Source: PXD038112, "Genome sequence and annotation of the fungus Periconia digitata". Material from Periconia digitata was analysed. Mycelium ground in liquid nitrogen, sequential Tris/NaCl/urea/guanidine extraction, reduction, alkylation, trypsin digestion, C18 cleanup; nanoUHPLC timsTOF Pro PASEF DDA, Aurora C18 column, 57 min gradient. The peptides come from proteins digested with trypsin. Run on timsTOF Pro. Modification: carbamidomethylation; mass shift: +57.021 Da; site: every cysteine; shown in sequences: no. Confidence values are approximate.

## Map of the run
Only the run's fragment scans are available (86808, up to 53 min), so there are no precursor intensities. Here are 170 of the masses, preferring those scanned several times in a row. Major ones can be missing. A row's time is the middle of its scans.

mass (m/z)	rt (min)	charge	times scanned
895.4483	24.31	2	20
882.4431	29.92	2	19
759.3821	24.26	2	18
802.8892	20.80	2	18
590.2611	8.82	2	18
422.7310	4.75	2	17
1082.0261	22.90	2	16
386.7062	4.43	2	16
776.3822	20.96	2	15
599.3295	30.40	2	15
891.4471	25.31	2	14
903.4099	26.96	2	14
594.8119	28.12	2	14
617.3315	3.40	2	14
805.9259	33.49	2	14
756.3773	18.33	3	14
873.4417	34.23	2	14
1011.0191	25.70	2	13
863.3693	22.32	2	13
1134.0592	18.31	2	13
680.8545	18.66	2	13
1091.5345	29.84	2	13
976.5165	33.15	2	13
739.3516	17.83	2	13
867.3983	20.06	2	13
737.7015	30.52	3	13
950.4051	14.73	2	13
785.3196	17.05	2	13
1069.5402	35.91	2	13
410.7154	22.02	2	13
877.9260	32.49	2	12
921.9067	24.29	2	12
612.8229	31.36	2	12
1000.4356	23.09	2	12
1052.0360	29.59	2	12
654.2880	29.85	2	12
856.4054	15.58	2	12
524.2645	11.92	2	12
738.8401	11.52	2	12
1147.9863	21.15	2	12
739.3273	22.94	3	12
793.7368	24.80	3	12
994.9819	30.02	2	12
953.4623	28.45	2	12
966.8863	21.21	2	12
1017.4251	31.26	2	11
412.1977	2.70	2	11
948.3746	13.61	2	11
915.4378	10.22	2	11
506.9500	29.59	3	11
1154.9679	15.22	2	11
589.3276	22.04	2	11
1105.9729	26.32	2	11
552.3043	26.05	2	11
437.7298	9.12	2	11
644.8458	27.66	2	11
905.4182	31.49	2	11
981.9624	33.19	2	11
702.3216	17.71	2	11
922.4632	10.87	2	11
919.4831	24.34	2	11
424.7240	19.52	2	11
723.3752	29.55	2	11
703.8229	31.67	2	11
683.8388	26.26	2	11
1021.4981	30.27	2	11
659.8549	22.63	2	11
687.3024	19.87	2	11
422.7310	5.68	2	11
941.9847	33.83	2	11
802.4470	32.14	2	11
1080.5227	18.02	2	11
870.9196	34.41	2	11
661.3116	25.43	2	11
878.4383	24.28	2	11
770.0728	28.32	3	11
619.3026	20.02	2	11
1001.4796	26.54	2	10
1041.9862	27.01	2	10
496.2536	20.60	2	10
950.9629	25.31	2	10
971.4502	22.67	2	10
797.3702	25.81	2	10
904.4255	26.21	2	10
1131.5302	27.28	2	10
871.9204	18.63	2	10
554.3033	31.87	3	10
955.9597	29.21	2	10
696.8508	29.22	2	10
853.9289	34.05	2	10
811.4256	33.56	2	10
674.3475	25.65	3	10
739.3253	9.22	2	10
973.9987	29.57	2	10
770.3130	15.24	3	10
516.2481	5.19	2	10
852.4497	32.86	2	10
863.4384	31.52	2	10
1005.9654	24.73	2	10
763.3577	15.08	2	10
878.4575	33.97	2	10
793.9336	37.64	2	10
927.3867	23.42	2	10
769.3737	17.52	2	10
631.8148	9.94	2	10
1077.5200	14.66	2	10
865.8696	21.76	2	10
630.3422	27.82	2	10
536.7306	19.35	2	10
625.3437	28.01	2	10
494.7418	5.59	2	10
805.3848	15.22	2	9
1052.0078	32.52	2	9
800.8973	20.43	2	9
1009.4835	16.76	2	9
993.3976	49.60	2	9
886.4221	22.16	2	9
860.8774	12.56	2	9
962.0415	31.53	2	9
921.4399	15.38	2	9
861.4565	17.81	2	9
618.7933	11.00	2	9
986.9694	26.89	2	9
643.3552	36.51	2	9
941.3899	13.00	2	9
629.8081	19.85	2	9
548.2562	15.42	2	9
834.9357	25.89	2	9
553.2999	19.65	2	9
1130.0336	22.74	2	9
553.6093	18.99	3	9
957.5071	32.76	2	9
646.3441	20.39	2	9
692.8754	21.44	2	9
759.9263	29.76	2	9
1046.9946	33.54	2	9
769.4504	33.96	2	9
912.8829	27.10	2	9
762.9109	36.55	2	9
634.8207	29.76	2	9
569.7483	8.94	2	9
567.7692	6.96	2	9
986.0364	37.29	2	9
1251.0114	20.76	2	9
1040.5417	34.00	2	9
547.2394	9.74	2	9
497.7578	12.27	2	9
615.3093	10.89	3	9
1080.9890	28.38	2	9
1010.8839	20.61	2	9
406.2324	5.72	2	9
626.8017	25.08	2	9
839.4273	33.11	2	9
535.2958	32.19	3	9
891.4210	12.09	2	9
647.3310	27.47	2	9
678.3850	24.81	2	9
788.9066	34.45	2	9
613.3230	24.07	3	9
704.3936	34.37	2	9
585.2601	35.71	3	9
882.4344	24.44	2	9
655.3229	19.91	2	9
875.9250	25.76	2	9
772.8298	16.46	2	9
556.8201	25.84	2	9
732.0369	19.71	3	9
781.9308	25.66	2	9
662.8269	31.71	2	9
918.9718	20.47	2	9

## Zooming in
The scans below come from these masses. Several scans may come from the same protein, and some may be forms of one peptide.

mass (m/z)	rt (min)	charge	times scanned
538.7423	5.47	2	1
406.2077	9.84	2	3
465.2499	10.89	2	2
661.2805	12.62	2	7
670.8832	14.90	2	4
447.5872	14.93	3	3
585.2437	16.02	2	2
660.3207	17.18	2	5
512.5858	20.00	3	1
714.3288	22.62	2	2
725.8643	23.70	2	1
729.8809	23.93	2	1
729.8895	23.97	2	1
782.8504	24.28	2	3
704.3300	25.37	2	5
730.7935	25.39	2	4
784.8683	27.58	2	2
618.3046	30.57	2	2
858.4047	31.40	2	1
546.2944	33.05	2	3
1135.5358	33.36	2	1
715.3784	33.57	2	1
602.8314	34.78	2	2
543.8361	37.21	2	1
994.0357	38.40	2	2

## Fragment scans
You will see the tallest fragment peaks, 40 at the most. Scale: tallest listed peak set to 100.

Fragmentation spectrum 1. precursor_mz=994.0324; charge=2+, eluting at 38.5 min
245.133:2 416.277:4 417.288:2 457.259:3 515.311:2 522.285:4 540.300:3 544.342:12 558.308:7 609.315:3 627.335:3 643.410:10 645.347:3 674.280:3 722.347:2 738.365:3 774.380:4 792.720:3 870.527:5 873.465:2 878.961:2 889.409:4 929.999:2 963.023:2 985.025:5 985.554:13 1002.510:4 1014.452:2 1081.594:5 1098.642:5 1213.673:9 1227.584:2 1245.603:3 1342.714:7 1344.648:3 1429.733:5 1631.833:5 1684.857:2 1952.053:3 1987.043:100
Possible sequences:
#1 ELLTTSEDLDQVVQLVGK (99%)
Ion assignments: parent 1987.043, y9 985.554, y5 544.342, y6 643.410, y11 1213.673, y12 1342.714, b5 558.308, y10 1098.642, y13 1429.733, parent-H2O++ 985.025, y8 870.527, y15 1631.833, b7 774.380, b8 889.409, b9 1002.510, y4 416.277, b12 1344.648, b5-H2O 540.300, b4 457.259, b6 645.347, b6-H2O 627.335, b11-H2O 1227.584, b15 1684.857

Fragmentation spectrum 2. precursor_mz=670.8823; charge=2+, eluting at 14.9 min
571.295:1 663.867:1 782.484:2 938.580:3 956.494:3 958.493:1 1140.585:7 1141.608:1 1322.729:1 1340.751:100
Possible sequences:
#1 LSSDRPLIVGQR (60%)
#2 another sequence or form (40%)
Ion assignments: y8 938.580, y7 782.484

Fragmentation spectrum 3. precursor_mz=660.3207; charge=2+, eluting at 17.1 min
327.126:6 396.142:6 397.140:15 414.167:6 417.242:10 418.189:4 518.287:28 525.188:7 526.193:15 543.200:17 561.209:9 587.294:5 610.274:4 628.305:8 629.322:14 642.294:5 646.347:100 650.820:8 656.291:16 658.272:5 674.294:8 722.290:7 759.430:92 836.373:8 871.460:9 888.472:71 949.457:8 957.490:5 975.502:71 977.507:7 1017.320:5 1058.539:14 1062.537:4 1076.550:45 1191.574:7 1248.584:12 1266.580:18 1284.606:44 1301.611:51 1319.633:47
Possible sequences:
#1 ENTSEIQTELR (99%)
Ion assignments: y5 646.347, y6 759.430, y8 975.502, y7 888.472, parent 1319.633, y9 1076.550, y4 518.287, b5-H2O 543.200, y9-H2O 1058.539, y5-NH3 629.322, y3 417.242, b5 561.209, b6 674.294, b3-H2O 327.126, y8-H2O 957.490

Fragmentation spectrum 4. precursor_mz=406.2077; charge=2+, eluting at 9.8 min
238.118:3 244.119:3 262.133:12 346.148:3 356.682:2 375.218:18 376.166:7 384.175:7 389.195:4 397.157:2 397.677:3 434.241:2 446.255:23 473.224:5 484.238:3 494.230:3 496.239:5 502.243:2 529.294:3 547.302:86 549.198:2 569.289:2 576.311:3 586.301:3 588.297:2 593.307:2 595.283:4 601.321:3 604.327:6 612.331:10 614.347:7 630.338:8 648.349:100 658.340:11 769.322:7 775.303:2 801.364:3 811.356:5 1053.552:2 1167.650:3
Possible sequences:
#1 YTTALDK (95%)
Ion assignments: y6 648.349, y5 547.302, y4 446.255, y3 375.218, y6-H2O 630.338, y5-H2O 529.294

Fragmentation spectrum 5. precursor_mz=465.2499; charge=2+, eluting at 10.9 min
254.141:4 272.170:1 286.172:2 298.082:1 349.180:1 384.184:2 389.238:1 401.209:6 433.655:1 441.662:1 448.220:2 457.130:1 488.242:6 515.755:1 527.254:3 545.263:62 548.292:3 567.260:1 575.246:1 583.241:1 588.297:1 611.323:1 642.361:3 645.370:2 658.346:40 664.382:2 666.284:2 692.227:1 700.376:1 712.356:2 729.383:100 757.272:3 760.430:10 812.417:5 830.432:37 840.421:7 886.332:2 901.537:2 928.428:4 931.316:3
Possible sequences:
#1 VTALGSPER (98%)
Ion assignments: y7 729.383, y5 545.263, y6 658.346, y8 830.432, y3 401.209, y4 488.242, y8-H2O 812.417, y5-H2O 527.254, y7-NH3 712.356, int. TAL 286.172, y3-NH3 384.184

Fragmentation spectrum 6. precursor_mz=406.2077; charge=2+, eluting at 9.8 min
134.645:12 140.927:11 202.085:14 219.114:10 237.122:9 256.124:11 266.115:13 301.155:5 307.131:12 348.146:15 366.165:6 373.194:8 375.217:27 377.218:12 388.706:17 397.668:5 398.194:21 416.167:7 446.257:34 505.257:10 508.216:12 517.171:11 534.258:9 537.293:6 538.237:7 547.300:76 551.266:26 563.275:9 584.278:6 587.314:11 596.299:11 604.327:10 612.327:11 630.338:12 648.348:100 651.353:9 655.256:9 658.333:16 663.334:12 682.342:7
The same precursor as scan 4 and at about the same time. Recurring here: scan 4's y3, y4, y5 and y6.
Possible sequences:
#1 YTTALDK (95%)
Ion assignments: y6 648.348, y5 547.300, y4 446.257, y3 375.217, b3-H2O 348.146, y6-H2O 630.338, a2 237.122, b3 366.165

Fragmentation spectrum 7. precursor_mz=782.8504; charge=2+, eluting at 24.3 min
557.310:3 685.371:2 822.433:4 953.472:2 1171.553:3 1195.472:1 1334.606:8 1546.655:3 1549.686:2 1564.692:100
Possible sequences:
#1 TEYSMMHQWPVR (99%)
Ion assignments: parent 1564.692, y10 1334.606, y6 822.433, y4 557.310, y9 1171.553, y5 685.371, y7 953.472

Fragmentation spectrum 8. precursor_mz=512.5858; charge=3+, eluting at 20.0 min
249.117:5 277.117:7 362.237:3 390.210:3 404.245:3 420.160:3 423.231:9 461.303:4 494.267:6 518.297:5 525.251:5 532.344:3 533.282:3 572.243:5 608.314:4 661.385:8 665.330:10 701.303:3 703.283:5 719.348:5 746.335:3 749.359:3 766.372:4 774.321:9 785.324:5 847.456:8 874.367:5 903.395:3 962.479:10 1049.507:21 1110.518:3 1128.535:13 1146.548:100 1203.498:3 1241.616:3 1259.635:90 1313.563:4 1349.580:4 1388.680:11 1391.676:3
Possible sequences:
#1 FELPSDGEEAVSKK (99%)
Ion assignments: y11 1146.548, y12 1259.635, y10 1049.507, y11-H2O 1128.535, y13 1388.680, y9 962.479, y8 847.456, y6 661.385, b2 277.117, y10++ 525.251, y4 461.303, y5 532.344, y12-H2O 1241.616, b3 390.210, b7 746.335, y3 362.237

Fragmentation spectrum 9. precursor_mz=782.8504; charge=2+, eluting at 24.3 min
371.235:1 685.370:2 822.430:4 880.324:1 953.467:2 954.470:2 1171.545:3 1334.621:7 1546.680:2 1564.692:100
Same precursor as scan 7 and at about the same time. Recurring here: that scan's y5, y6, y7 and y9.
Possible sequences:
#1 TEYSMMHQWPVR (99%)
Ion assignments: parent 1564.692, y6 822.430, y9 1171.545, y5 685.370, y7 isotope 954.470, y7 953.467, b7 880.324, y3 371.235

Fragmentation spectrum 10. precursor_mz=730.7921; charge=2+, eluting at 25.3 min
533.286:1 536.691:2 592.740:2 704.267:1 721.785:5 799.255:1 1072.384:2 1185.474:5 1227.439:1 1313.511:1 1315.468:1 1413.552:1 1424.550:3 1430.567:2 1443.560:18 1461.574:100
Possible sequences:
#1 FELPSDGEEAVSK with an iron(III) ion in place of three protons (+52.911 Da) (unlocalised) (40%)
#2 another sequence or form (60%)
Ion assignments: parent-H2O++ 721.785, y11++ 592.740, b7 799.255, b11 1227.439, y5 533.286, y12 1313.511

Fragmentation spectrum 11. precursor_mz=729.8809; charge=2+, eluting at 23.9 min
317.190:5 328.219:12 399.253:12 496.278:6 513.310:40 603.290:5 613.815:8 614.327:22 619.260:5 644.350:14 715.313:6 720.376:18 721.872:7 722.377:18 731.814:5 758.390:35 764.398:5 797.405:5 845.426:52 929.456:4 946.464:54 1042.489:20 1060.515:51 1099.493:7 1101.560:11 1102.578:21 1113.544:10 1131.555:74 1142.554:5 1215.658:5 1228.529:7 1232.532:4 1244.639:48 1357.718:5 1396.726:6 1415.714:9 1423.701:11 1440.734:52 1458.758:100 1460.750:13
Possible sequences:
#1 TLIANTSNMPVAAR (99%)
Ion assignments: parent 1458.758, y11 1131.555, b9 946.464, y8 845.426, y10 1060.515, y12 1244.639, b5 513.310, y7 758.390, y10-H2O 1042.489, y6 644.350, b3 328.219, b4 399.253, y11-H2O 1113.544, y12-H2O++ 613.815, b5-NH3 496.278, y3 317.190, y13 1357.718, b8-H2O 797.405, y9-NH3 929.456

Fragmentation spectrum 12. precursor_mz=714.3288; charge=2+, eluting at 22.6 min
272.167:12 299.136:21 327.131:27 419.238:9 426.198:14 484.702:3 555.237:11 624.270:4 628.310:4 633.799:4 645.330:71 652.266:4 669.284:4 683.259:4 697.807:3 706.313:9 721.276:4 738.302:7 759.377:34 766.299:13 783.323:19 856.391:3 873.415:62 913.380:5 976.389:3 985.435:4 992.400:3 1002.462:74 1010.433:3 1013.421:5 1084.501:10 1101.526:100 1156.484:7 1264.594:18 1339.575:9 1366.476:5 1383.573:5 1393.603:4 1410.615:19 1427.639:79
Possible sequences:
#1 YYVENNPEFPR (99%)
Ion assignments: y9 1101.526, parent 1427.639, y8 1002.462, y5 645.330, y7 873.415, y6 759.377, b2 327.131, a2 299.136, b6 783.323, y10 1264.594, b3 426.198, b6-NH3 766.299, y2 272.167, b4 555.237, y9-NH3 1084.501, y3 419.238, b9 1156.484, b5-NH3 652.266, y8-NH3 985.435, y5-NH3 628.310, b5 669.284, b8-NH3 992.400, y7-NH3 856.391

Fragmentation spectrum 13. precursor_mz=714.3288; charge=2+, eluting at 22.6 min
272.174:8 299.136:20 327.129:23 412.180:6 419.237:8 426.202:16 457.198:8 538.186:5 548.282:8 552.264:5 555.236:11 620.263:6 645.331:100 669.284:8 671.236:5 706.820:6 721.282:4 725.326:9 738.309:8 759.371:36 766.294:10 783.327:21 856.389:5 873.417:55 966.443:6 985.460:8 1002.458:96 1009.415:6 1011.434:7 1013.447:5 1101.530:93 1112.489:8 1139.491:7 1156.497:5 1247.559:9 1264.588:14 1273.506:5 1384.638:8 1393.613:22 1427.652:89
The same precursor as scan 12 and at about the same time. Recurring here: scan 12's y2, y3, y5, y6, y7, y8, y9 and y10.
Possible sequences:
#1 YYVENNPEFPR (99%)
Ion assignments: y5 645.331, y8 1002.458, y9 1101.530, parent 1427.652, y7 873.417, y6 759.371, b2 327.129, b6 783.327, a2 299.136, b3 426.202, y10 1264.588, b4 555.236, b6-NH3 766.294, y10-NH3 1247.559, b5 669.284, y2 272.174, y3 419.237, y4 548.282, int. VENN 457.198, b8 1009.415, y7-NH3 856.389, b9 1156.497

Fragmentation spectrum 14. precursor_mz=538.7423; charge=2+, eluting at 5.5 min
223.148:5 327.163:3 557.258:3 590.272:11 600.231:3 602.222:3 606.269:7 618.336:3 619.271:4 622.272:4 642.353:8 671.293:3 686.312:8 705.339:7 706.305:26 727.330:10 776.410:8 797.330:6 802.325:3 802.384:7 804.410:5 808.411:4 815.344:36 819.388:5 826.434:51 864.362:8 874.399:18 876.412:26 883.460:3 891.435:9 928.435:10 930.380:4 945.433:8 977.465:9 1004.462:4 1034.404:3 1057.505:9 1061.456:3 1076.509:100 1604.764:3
Possible sequences:
#1 MAFHDEAQK (90%)
Ion assignments: y7 874.399, y5 590.272, y6 727.330, y8 945.433, b8 930.380

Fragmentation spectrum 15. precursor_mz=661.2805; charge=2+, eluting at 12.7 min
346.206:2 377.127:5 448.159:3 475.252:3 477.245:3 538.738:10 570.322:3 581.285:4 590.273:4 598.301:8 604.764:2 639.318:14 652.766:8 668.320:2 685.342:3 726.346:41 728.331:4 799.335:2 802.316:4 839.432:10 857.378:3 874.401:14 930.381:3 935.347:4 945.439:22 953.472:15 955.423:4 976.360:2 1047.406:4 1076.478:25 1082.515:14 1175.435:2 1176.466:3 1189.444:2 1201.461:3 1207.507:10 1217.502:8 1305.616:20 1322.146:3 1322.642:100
Compared with scan 14, the neutral mass is about 245.08 Da heavier. The peaks in common include scan 14's y5, y7 and y8. Moved by the same mass: scan 14's b8 to 1175.435 (b10 here).
Possible sequences:
#1 NMMAFHDEAQK (99%)
Ion assignments: y9 1076.478, y8 945.439, y7 874.401, y9++ 538.738, y10 1207.507, parent-NH3++ 652.766, b3 377.127, y5 590.273, b9 1047.406, y4 475.252, y7-NH3 857.378, b4 448.159, b8 976.360, y3 346.206, b10 1175.435

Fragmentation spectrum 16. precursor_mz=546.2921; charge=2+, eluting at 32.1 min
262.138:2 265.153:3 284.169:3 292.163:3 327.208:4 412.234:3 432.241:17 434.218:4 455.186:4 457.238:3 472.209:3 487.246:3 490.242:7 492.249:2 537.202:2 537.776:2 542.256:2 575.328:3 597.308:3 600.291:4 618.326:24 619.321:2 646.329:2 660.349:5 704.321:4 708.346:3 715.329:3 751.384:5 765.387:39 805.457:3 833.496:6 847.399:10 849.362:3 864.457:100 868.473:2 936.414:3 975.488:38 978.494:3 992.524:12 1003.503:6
Possible sequences:
#1 VQVFWGLDK (99%)
Ion assignments: y7 864.457, y6 765.387, y8-NH3 975.488, y5 618.326, y4 432.241, y8 992.524, int. VFWG 490.242, b5 660.349, b3 327.208, b4-NH3 457.238, y2 262.138, parent-NH3++ 537.776

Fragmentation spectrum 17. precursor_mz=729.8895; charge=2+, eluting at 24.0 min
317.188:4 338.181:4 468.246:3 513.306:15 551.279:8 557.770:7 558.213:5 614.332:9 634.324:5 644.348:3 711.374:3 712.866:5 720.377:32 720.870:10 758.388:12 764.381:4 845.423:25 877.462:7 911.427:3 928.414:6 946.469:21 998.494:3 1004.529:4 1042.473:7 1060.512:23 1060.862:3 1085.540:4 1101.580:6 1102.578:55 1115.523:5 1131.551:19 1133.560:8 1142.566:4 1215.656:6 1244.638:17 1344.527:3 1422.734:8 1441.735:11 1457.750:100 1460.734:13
The same precursor as scan 11 and at about the same time. Recurring here: scan 11's b9, y3, y6, y7, y8, y10, y11 and y12.
Possible sequences:
#1 TLIANTSNMPVAAR (99%)
Ion assignments: y8 845.423, y10 1060.512, b9 946.469, y11 1131.551, y12 1244.638, b5 513.306, y7 758.388, parent-H2O++ 720.870, y11-NH3++ 557.770, y3 317.188, b11 1142.566, y6 644.348

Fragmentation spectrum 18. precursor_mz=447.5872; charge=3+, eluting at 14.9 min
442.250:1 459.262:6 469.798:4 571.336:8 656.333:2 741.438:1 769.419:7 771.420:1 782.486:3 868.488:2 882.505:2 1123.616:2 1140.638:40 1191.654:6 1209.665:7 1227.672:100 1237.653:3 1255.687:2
Possible sequences:
#1 LSSDRPLIVGQR (99%)
Ion assignments: y11 1227.672, y10 1140.638, y11-H2O 1209.665, b7 769.419, y4 459.262, y8++ 469.798, y7 782.486, b8 882.505, y10-NH3 1123.616, b6 656.333

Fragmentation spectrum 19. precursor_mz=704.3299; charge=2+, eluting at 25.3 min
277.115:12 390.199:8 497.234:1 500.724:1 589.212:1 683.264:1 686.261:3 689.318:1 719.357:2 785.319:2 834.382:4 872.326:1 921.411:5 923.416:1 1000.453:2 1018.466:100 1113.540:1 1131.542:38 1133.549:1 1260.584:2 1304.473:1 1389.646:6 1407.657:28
Relative to scan 8, this peptide measures about 128.09 Da lighter. The peaks in common include scan 8's b2. Shifted by that mass: that scan's y8 to 719.357 (y7 here), y9 to 834.382 (y8 here), y10 to 921.411 (y9 here), y11 to 1018.466 (y10 here), y12 to 1131.542 (y11 here).
Possible sequences:
#1 FELPSDGEEAVSK (99%)
Ion assignments: y10 1018.466, y11 1131.542, parent 1407.657, b2 277.115, b3 390.199, y9 921.411, y8 834.382, y12 1260.584, y7 719.357, y10-H2O 1000.453, y10-H2O++ 500.724, b6 689.318, y11-H2O 1113.540

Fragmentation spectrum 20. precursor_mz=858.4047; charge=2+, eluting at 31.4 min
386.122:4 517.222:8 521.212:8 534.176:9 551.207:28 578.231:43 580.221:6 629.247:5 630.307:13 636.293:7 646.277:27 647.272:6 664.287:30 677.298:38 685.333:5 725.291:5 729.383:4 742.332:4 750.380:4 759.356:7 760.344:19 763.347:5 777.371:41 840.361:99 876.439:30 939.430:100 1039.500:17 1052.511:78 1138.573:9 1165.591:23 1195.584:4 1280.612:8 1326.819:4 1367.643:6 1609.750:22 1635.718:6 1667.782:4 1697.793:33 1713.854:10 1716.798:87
Possible sequences:
#1 FSNSDIIVYVGCGER (99%)
Ion assignments: y8 939.430, y7 840.361, y9 1052.511, y5 578.231, b7 777.371, y6 677.298, b8 876.439, b6 664.287, b5 551.207, b6-H2O 646.277, y10 1165.591, b7-NH3 760.344, b9 1039.500, b5-NH3 534.176, b10 1138.573, y4 521.212, y11 1280.612, a6 636.293, b7-H2O 759.356, y12 1367.643, b11 1195.584

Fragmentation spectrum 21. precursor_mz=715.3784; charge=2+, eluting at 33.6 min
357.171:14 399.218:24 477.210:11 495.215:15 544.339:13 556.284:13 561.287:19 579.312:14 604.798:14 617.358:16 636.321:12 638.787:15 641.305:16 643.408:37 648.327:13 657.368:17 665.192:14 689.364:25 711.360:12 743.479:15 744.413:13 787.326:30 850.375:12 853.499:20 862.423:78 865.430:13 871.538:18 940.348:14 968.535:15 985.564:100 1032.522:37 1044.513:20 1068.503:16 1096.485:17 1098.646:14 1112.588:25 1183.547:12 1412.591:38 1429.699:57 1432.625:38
Compared with scan 1, the neutral mass is about 557.31 Da lighter. The peaks in common include that scan's y5, y6, y9 and y10.
Possible sequences:
#1 SEDLDQVVQLVGK (75%)
#2 another sequence or form (25%)
Ion assignments: y9 985.564, y6 643.408, y8-NH3 853.499, y9-NH3 968.535, y10 1098.646, y5 544.339

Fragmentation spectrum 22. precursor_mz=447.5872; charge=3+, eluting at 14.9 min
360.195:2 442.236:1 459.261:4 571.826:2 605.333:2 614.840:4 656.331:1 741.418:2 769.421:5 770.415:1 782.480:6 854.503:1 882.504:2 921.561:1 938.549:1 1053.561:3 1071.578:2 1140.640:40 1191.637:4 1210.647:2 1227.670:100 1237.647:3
Same precursor as scan 18 and at about the same time. The peaks in common include scan 18's b6, b7, b8, y4, y7, y10 and y11.
Possible sequences:
#1 LSSDRPLIVGQR (99%)
Ion assignments: y11 1227.670, y10 1140.640, y7 782.480, b7 769.421, y4 459.261, a7 741.418, y3 360.195, b8 882.504, y11-NH3 1210.647, y11-H2O++ 605.333, y8-NH3 921.561, y4-NH3 442.236, a8 854.503, b6 656.331

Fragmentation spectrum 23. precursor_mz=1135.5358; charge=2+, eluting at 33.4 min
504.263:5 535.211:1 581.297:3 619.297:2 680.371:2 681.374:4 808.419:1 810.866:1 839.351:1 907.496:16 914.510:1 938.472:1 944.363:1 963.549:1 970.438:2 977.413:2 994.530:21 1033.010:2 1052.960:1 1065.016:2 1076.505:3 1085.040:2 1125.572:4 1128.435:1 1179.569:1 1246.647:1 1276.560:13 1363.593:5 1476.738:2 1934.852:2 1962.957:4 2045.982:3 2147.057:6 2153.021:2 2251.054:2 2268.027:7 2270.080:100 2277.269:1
Possible sequences:
#1 HGSVSIVGAVSPPGGDFSDPVTTS (90%)
Ion assignments: parent 2270.080, b11 994.530, b10 907.496, y13 1276.560, b23-H2O 2147.057, y5 504.263, y14 1363.593, b21 1962.957, b6 581.297, b22-H2O 2045.982, b7 680.371, y6 619.297, b9 808.419

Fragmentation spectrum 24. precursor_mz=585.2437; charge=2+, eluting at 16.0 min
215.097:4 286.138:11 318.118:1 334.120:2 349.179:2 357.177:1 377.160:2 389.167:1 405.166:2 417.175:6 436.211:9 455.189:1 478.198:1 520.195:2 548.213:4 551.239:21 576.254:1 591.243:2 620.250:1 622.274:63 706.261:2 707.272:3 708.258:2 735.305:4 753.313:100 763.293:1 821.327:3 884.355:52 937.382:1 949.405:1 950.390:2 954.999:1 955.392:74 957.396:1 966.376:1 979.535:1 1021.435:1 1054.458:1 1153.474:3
Possible sequences:
#1 DVAMMADSSSR (99%)
Ion assignments: y7 753.313, y9 955.392, y6 622.274, y8 884.355, y5 551.239, b3 286.138, y4 436.211, b4 417.175, b5 548.213, b2 215.097, y7-H2O 735.305, int. AMM 334.120, y7++ 377.160, y3 349.179, y9++ 478.198, y9-H2O 937.382, y10 1054.458

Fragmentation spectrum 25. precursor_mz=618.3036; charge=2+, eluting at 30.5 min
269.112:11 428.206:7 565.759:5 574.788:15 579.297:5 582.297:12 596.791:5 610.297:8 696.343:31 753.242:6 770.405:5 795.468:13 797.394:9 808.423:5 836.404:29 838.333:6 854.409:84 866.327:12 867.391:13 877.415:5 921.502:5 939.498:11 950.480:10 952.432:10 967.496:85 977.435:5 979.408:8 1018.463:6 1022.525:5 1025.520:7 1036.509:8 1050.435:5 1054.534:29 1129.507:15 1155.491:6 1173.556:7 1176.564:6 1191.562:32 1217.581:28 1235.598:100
Possible sequences:
#1 HFPSINTGLSY (90%)
#2 HFSPINTGLSY (10%)
These differ by one swap of neighbours.
Ion assignments under the best match: parent 1235.598, b9 967.496, b8 854.409, b6 696.343, b10 1054.534, b8-H2O 836.404, b5 582.297, a9 939.498, y2 269.112, b9-NH3 950.480, b7 797.394, b10-H2O 1036.509

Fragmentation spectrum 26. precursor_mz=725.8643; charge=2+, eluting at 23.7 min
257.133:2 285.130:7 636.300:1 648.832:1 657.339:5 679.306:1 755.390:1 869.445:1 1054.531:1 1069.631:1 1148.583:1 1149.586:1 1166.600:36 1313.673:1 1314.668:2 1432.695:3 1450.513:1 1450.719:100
Possible sequences:
#1 HFPSINTGLSYSK (90%)
Ion assignments: y11 1166.600, b2 285.130, y12++ 657.339, y12 isotope 1314.668, y11-NH3 1149.586, y12 1313.673, y12-NH3++ 648.832, y11-H2O 1148.583, b10 1054.531, y8 869.445, y7 755.390

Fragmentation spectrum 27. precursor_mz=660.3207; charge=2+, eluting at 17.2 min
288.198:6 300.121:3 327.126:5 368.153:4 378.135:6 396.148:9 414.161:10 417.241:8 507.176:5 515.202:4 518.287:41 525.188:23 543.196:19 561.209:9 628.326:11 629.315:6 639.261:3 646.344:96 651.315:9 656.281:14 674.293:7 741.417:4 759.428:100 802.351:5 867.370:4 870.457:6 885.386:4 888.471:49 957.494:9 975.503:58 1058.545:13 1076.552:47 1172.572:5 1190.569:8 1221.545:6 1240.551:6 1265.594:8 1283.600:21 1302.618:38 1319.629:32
Same precursor as scan 3 and at about the same time. Recurring here: that scan's b6, y3, y4, y5, y6, y7, y8 and y9.
Possible sequences:
#1 ENTSEIQTELR (99%)
Ion assignments: y6 759.428, y5 646.344, y8 975.503, y7 888.471, y9 1076.552, y4 518.287, parent 1319.629, b5-H2O 543.196, b6-H2O 656.281, y9-H2O 1058.545, b4-H2O 414.161, b5 561.209, y8-H2O 957.494, parent-H2O++ 651.315, y3 417.241, b6 674.293, y5-NH3 629.315, y7-H2O 870.457, y2 288.198, b3-H2O 327.126, b7 802.351, y10-H2O 1172.572, y6-H2O 741.417, b8-H2O 885.386

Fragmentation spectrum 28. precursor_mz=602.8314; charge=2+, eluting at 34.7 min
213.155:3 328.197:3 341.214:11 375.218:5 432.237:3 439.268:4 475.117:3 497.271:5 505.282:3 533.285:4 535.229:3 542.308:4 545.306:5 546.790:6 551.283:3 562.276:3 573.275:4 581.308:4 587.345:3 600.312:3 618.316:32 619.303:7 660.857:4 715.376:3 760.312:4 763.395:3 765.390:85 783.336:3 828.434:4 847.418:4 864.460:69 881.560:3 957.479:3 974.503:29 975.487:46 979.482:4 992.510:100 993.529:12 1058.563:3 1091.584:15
Relative to scan 16, the neutral mass is about 113.08 Da heavier. The peaks in common include scan 16's y4, y5, y6, y7 and y8. Shifted by that mass: that scan's y2 to 375.218 (y3 here).
Possible sequences:
#1 IVQVFWGLDK (99%)
Ion assignments: y8 992.510, y6 765.390, y7 864.460, y8-NH3 975.487, y5 618.316, y8-H2O 974.503, y9 1091.584, b3 341.214, y3 375.218, y7-NH3 847.418, b2 213.155, b9 1058.563, y5-H2O 600.312, b5 587.345, y4 432.237

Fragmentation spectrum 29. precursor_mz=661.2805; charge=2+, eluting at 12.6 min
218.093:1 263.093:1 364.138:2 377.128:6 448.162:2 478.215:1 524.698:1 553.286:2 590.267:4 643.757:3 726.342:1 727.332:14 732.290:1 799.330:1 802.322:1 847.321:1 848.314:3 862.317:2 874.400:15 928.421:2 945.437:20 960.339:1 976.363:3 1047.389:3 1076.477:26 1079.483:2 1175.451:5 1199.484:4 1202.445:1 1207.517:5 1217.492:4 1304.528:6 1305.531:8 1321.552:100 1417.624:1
Same precursor as scan 15 and at about the same time. Recurring here: scan 15's b4, b8, b9, b10, y7, y8, y9 and y10.
Possible sequences:
#1 NMMAFHDEAQK (99%)
Ion assignments: parent 1321.552, y9 1076.477, y8 945.437, y7 874.400, y6 727.332, b3 377.128, y10 1207.517, b10 1175.451, b8 976.363, b9 1047.389, b4 448.162, a2 218.093, b6 732.290, b7 847.321

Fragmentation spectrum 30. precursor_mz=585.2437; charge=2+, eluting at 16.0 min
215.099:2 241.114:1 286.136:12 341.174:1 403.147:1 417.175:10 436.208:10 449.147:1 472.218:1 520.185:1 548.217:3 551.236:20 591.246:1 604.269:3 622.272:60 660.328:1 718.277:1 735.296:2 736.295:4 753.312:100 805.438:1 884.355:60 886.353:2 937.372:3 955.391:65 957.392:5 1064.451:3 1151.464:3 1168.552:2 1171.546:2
The same precursor as scan 24 and at about the same time. Shared peaks include scan 24's b4, b5, y4, y5, y6, y7, y8 and y9.
Possible sequences:
#1 DVAMMADSSSR (99%)
Ion assignments: y7 753.312, y9 955.391, y6 622.272, y8 884.355, y5 551.236, b3 286.136, y4 436.208, b4 417.175, y7-NH3 736.295, y9-H2O 937.372, b5 548.217, y6-H2O 604.269, y7-H2O 735.296, b2 215.099, int. MMAD 449.147

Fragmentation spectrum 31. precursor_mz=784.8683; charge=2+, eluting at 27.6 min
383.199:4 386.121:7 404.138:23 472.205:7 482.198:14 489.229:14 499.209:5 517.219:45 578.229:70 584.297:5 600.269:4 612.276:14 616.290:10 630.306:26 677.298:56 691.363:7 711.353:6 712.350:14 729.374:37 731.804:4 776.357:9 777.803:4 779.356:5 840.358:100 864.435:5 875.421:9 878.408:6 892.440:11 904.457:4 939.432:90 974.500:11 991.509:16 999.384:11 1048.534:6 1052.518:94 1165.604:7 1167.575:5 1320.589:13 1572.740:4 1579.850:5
Compared with scan 20, the neutral mass is about 147.07 Da lighter. The peaks in common include that scan's y5, y6, y7, y8, y9 and y10. Moved by the same mass: scan 20's b5 to 404.138 (b4 here), b6 to 517.219 (b5 here), b7 to 630.306 (b6 here), b8 to 729.374 (b7 here), b9 to 892.440 (b8 here).
Possible sequences:
#1 SNSDIIVYVGCGER (99%)
Ion assignments: y7 840.358, y9 1052.518, y8 939.432, y5 578.229, y6 677.298, b5 517.219, b7 729.374, b6 630.306, b4 404.138, b9 991.509, a5 489.229, b7-NH3 712.350, b9-NH3 974.500, b8 892.440, b8-NH3 875.421, parent-NH3++ 776.357, b4-H2O 386.121, y10 1165.604, b7-H2O 711.353, b10 1048.534, b5-H2O 499.209

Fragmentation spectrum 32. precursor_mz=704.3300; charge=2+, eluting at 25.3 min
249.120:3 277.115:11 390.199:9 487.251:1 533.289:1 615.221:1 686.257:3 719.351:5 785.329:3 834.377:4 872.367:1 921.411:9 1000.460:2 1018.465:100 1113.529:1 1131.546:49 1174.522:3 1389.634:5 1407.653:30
Same precursor as scan 19 and at about the same time. Shared peaks include that scan's b2, b3, y7, y8, y9, y10 and y11.
Possible sequences:
#1 FELPSDGEEAVSK (99%)
Ion assignments: y10 1018.465, y11 1131.546, parent 1407.653, b2 277.115, b3 390.199, y9 921.411, y7 719.351, y8 834.377, b11 1174.522, a2 249.120, int. PSDGEE 615.221, y5 533.289, b4 487.251, y11-H2O 1113.529

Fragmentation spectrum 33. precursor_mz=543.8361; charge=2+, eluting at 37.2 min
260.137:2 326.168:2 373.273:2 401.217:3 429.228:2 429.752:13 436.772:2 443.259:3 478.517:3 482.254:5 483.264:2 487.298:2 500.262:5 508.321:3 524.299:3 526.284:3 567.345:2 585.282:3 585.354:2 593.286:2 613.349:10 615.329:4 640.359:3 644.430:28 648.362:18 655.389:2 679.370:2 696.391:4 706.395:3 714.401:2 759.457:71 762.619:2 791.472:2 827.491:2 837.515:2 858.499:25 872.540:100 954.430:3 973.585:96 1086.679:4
Possible sequences:
#1 ITLDVATLLK (99%)
Ion assignments: y8 872.540, y9 973.585, y7 759.457, y6 644.430, b6 613.349, b7-H2O 696.391, b5-H2O 524.299, b7 714.401, y9++ 487.298, y8++ 436.772, b8 827.491, a6 585.354, y3 373.273

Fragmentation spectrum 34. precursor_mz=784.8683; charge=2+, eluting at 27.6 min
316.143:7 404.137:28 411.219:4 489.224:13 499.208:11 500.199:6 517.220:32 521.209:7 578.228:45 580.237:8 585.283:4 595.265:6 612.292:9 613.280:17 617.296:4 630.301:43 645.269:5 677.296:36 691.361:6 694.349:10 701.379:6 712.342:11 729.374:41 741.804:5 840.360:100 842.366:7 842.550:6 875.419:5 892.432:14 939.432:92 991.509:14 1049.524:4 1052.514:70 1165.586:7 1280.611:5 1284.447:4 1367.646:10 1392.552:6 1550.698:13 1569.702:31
The same precursor as scan 31 and at about the same time. Shared peaks include scan 31's b8, b9, y5, y6, y7, y8, y9 and y10.
Possible sequences:
#1 SNSDIIVYVGCGER (99%)
Ion assignments: y7 840.360, y8 939.432, y9 1052.514, y5 578.228, b6 630.301, b7 729.374, y6 677.296, b5 517.220, b4 404.137, b6-NH3 613.280, b8 892.432, b9 991.509, a5 489.224, b5-H2O 499.208, b7-NH3 712.342, y12 1367.646, b6-H2O 612.292, y10 1165.586, y4 521.209, b5-NH3 500.199, a7 701.379, y11 1280.611

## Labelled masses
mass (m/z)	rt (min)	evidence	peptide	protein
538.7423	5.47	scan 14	MAFHDEAQK	V-type proton ATPase catalytic subunit A (A0A9W4XRC1)
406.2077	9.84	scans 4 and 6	YTTALDK	V-type proton ATPase catalytic subunit A (A0A9W4XRC1)
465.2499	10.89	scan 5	VTALGSPER	V-type proton ATPase catalytic subunit A (A0A9W4XRC1)
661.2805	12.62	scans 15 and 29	NMMAFHDEAQK	V-type proton ATPase catalytic subunit A (A0A9W4XRC1)
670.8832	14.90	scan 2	LSSDRPLIVGQR (uncertain)	V-type proton ATPase catalytic subunit A (A0A9W4XRC1), if the peptide is right
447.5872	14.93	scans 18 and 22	LSSDRPLIVGQR	V-type proton ATPase catalytic subunit A (A0A9W4XRC1)
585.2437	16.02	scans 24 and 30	DVAMMADSSSR	V-type proton ATPase catalytic subunit A (A0A9W4XRC1)
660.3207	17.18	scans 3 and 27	ENTSEIQTELR	V-type proton ATPase catalytic subunit A (A0A9W4XRC1)
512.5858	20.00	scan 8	FELPSDGEEAVSKK	V-type proton ATPase catalytic subunit A (A0A9W4XRC1)
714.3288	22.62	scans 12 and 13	YYVENNPEFPR	V-type proton ATPase catalytic subunit A (A0A9W4XRC1)
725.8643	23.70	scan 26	HFPSINTGLSYSK	V-type proton ATPase catalytic subunit A (A0A9W4XRC1)
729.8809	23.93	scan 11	TLIANTSNMPVAAR	V-type proton ATPase catalytic subunit A (A0A9W4XRC1)
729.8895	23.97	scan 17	TLIANTSNMPVAAR	V-type proton ATPase catalytic subunit A (A0A9W4XRC1)
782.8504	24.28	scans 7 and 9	TEYSMMHQWPVR	V-type proton ATPase catalytic subunit A (A0A9W4XRC1)
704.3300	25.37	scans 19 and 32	FELPSDGEEAVSK	V-type proton ATPase catalytic subunit A (A0A9W4XRC1)
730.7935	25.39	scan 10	FELPSDGEEAVSK, carrying an iron(III) ion in place of three protons (+52.911 Da) at an undetermined site (only a guess)	V-type proton ATPase catalytic subunit A (A0A9W4XRC1), if the peptide is right
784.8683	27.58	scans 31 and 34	SNSDIIVYVGCGER	V-type proton ATPase catalytic subunit A (A0A9W4XRC1)
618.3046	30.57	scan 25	HFPSINTGLSY	V-type proton ATPase catalytic subunit A (A0A9W4XRC1)
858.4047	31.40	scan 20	FSNSDIIVYVGCGER	V-type proton ATPase catalytic subunit A (A0A9W4XRC1)
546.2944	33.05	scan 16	VQVFWGLDK	V-type proton ATPase catalytic subunit A (A0A9W4XRC1)
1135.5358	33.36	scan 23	HGSVSIVGAVSPPGGDFSDPVTTS	V-type proton ATPase catalytic subunit A (A0A9W4XRC1)
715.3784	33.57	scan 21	SEDLDQVVQLVGK (uncertain)	V-type proton ATPase catalytic subunit A (A0A9W4XRC1), if the peptide is right
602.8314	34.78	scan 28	IVQVFWGLDK	V-type proton ATPase catalytic subunit A (A0A9W4XRC1)
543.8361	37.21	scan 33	ITLDVATLLK	V-type proton ATPase catalytic subunit A (A0A9W4XRC1)
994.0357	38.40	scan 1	ELLTTSEDLDQVVQLVGK	V-type proton ATPase catalytic subunit A (A0A9W4XRC1)

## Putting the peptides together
- Scans 1, 3, 4, 5, 6, 7, 8, 9, 11, 12, 13, 14, 15, 16, 17, 18, 19, 20, 22, 23, 24, 25, 26, 27, 28, 29, 30, 31, 32, 33 and 34: 21 peptides of V-type proton ATPase catalytic subunit A (PDIGIT_LOCUS2931, A0A9W4XRC1). These scans cover residues 288-299, 308-319, 353-367, 397-410, 430-440, 479-511, 515-524, 531-561, 568-585, 594-603, 630-640, 653-663 and 667-680 of its 708 residues. Scans 2, 10 and 21 may belong here too.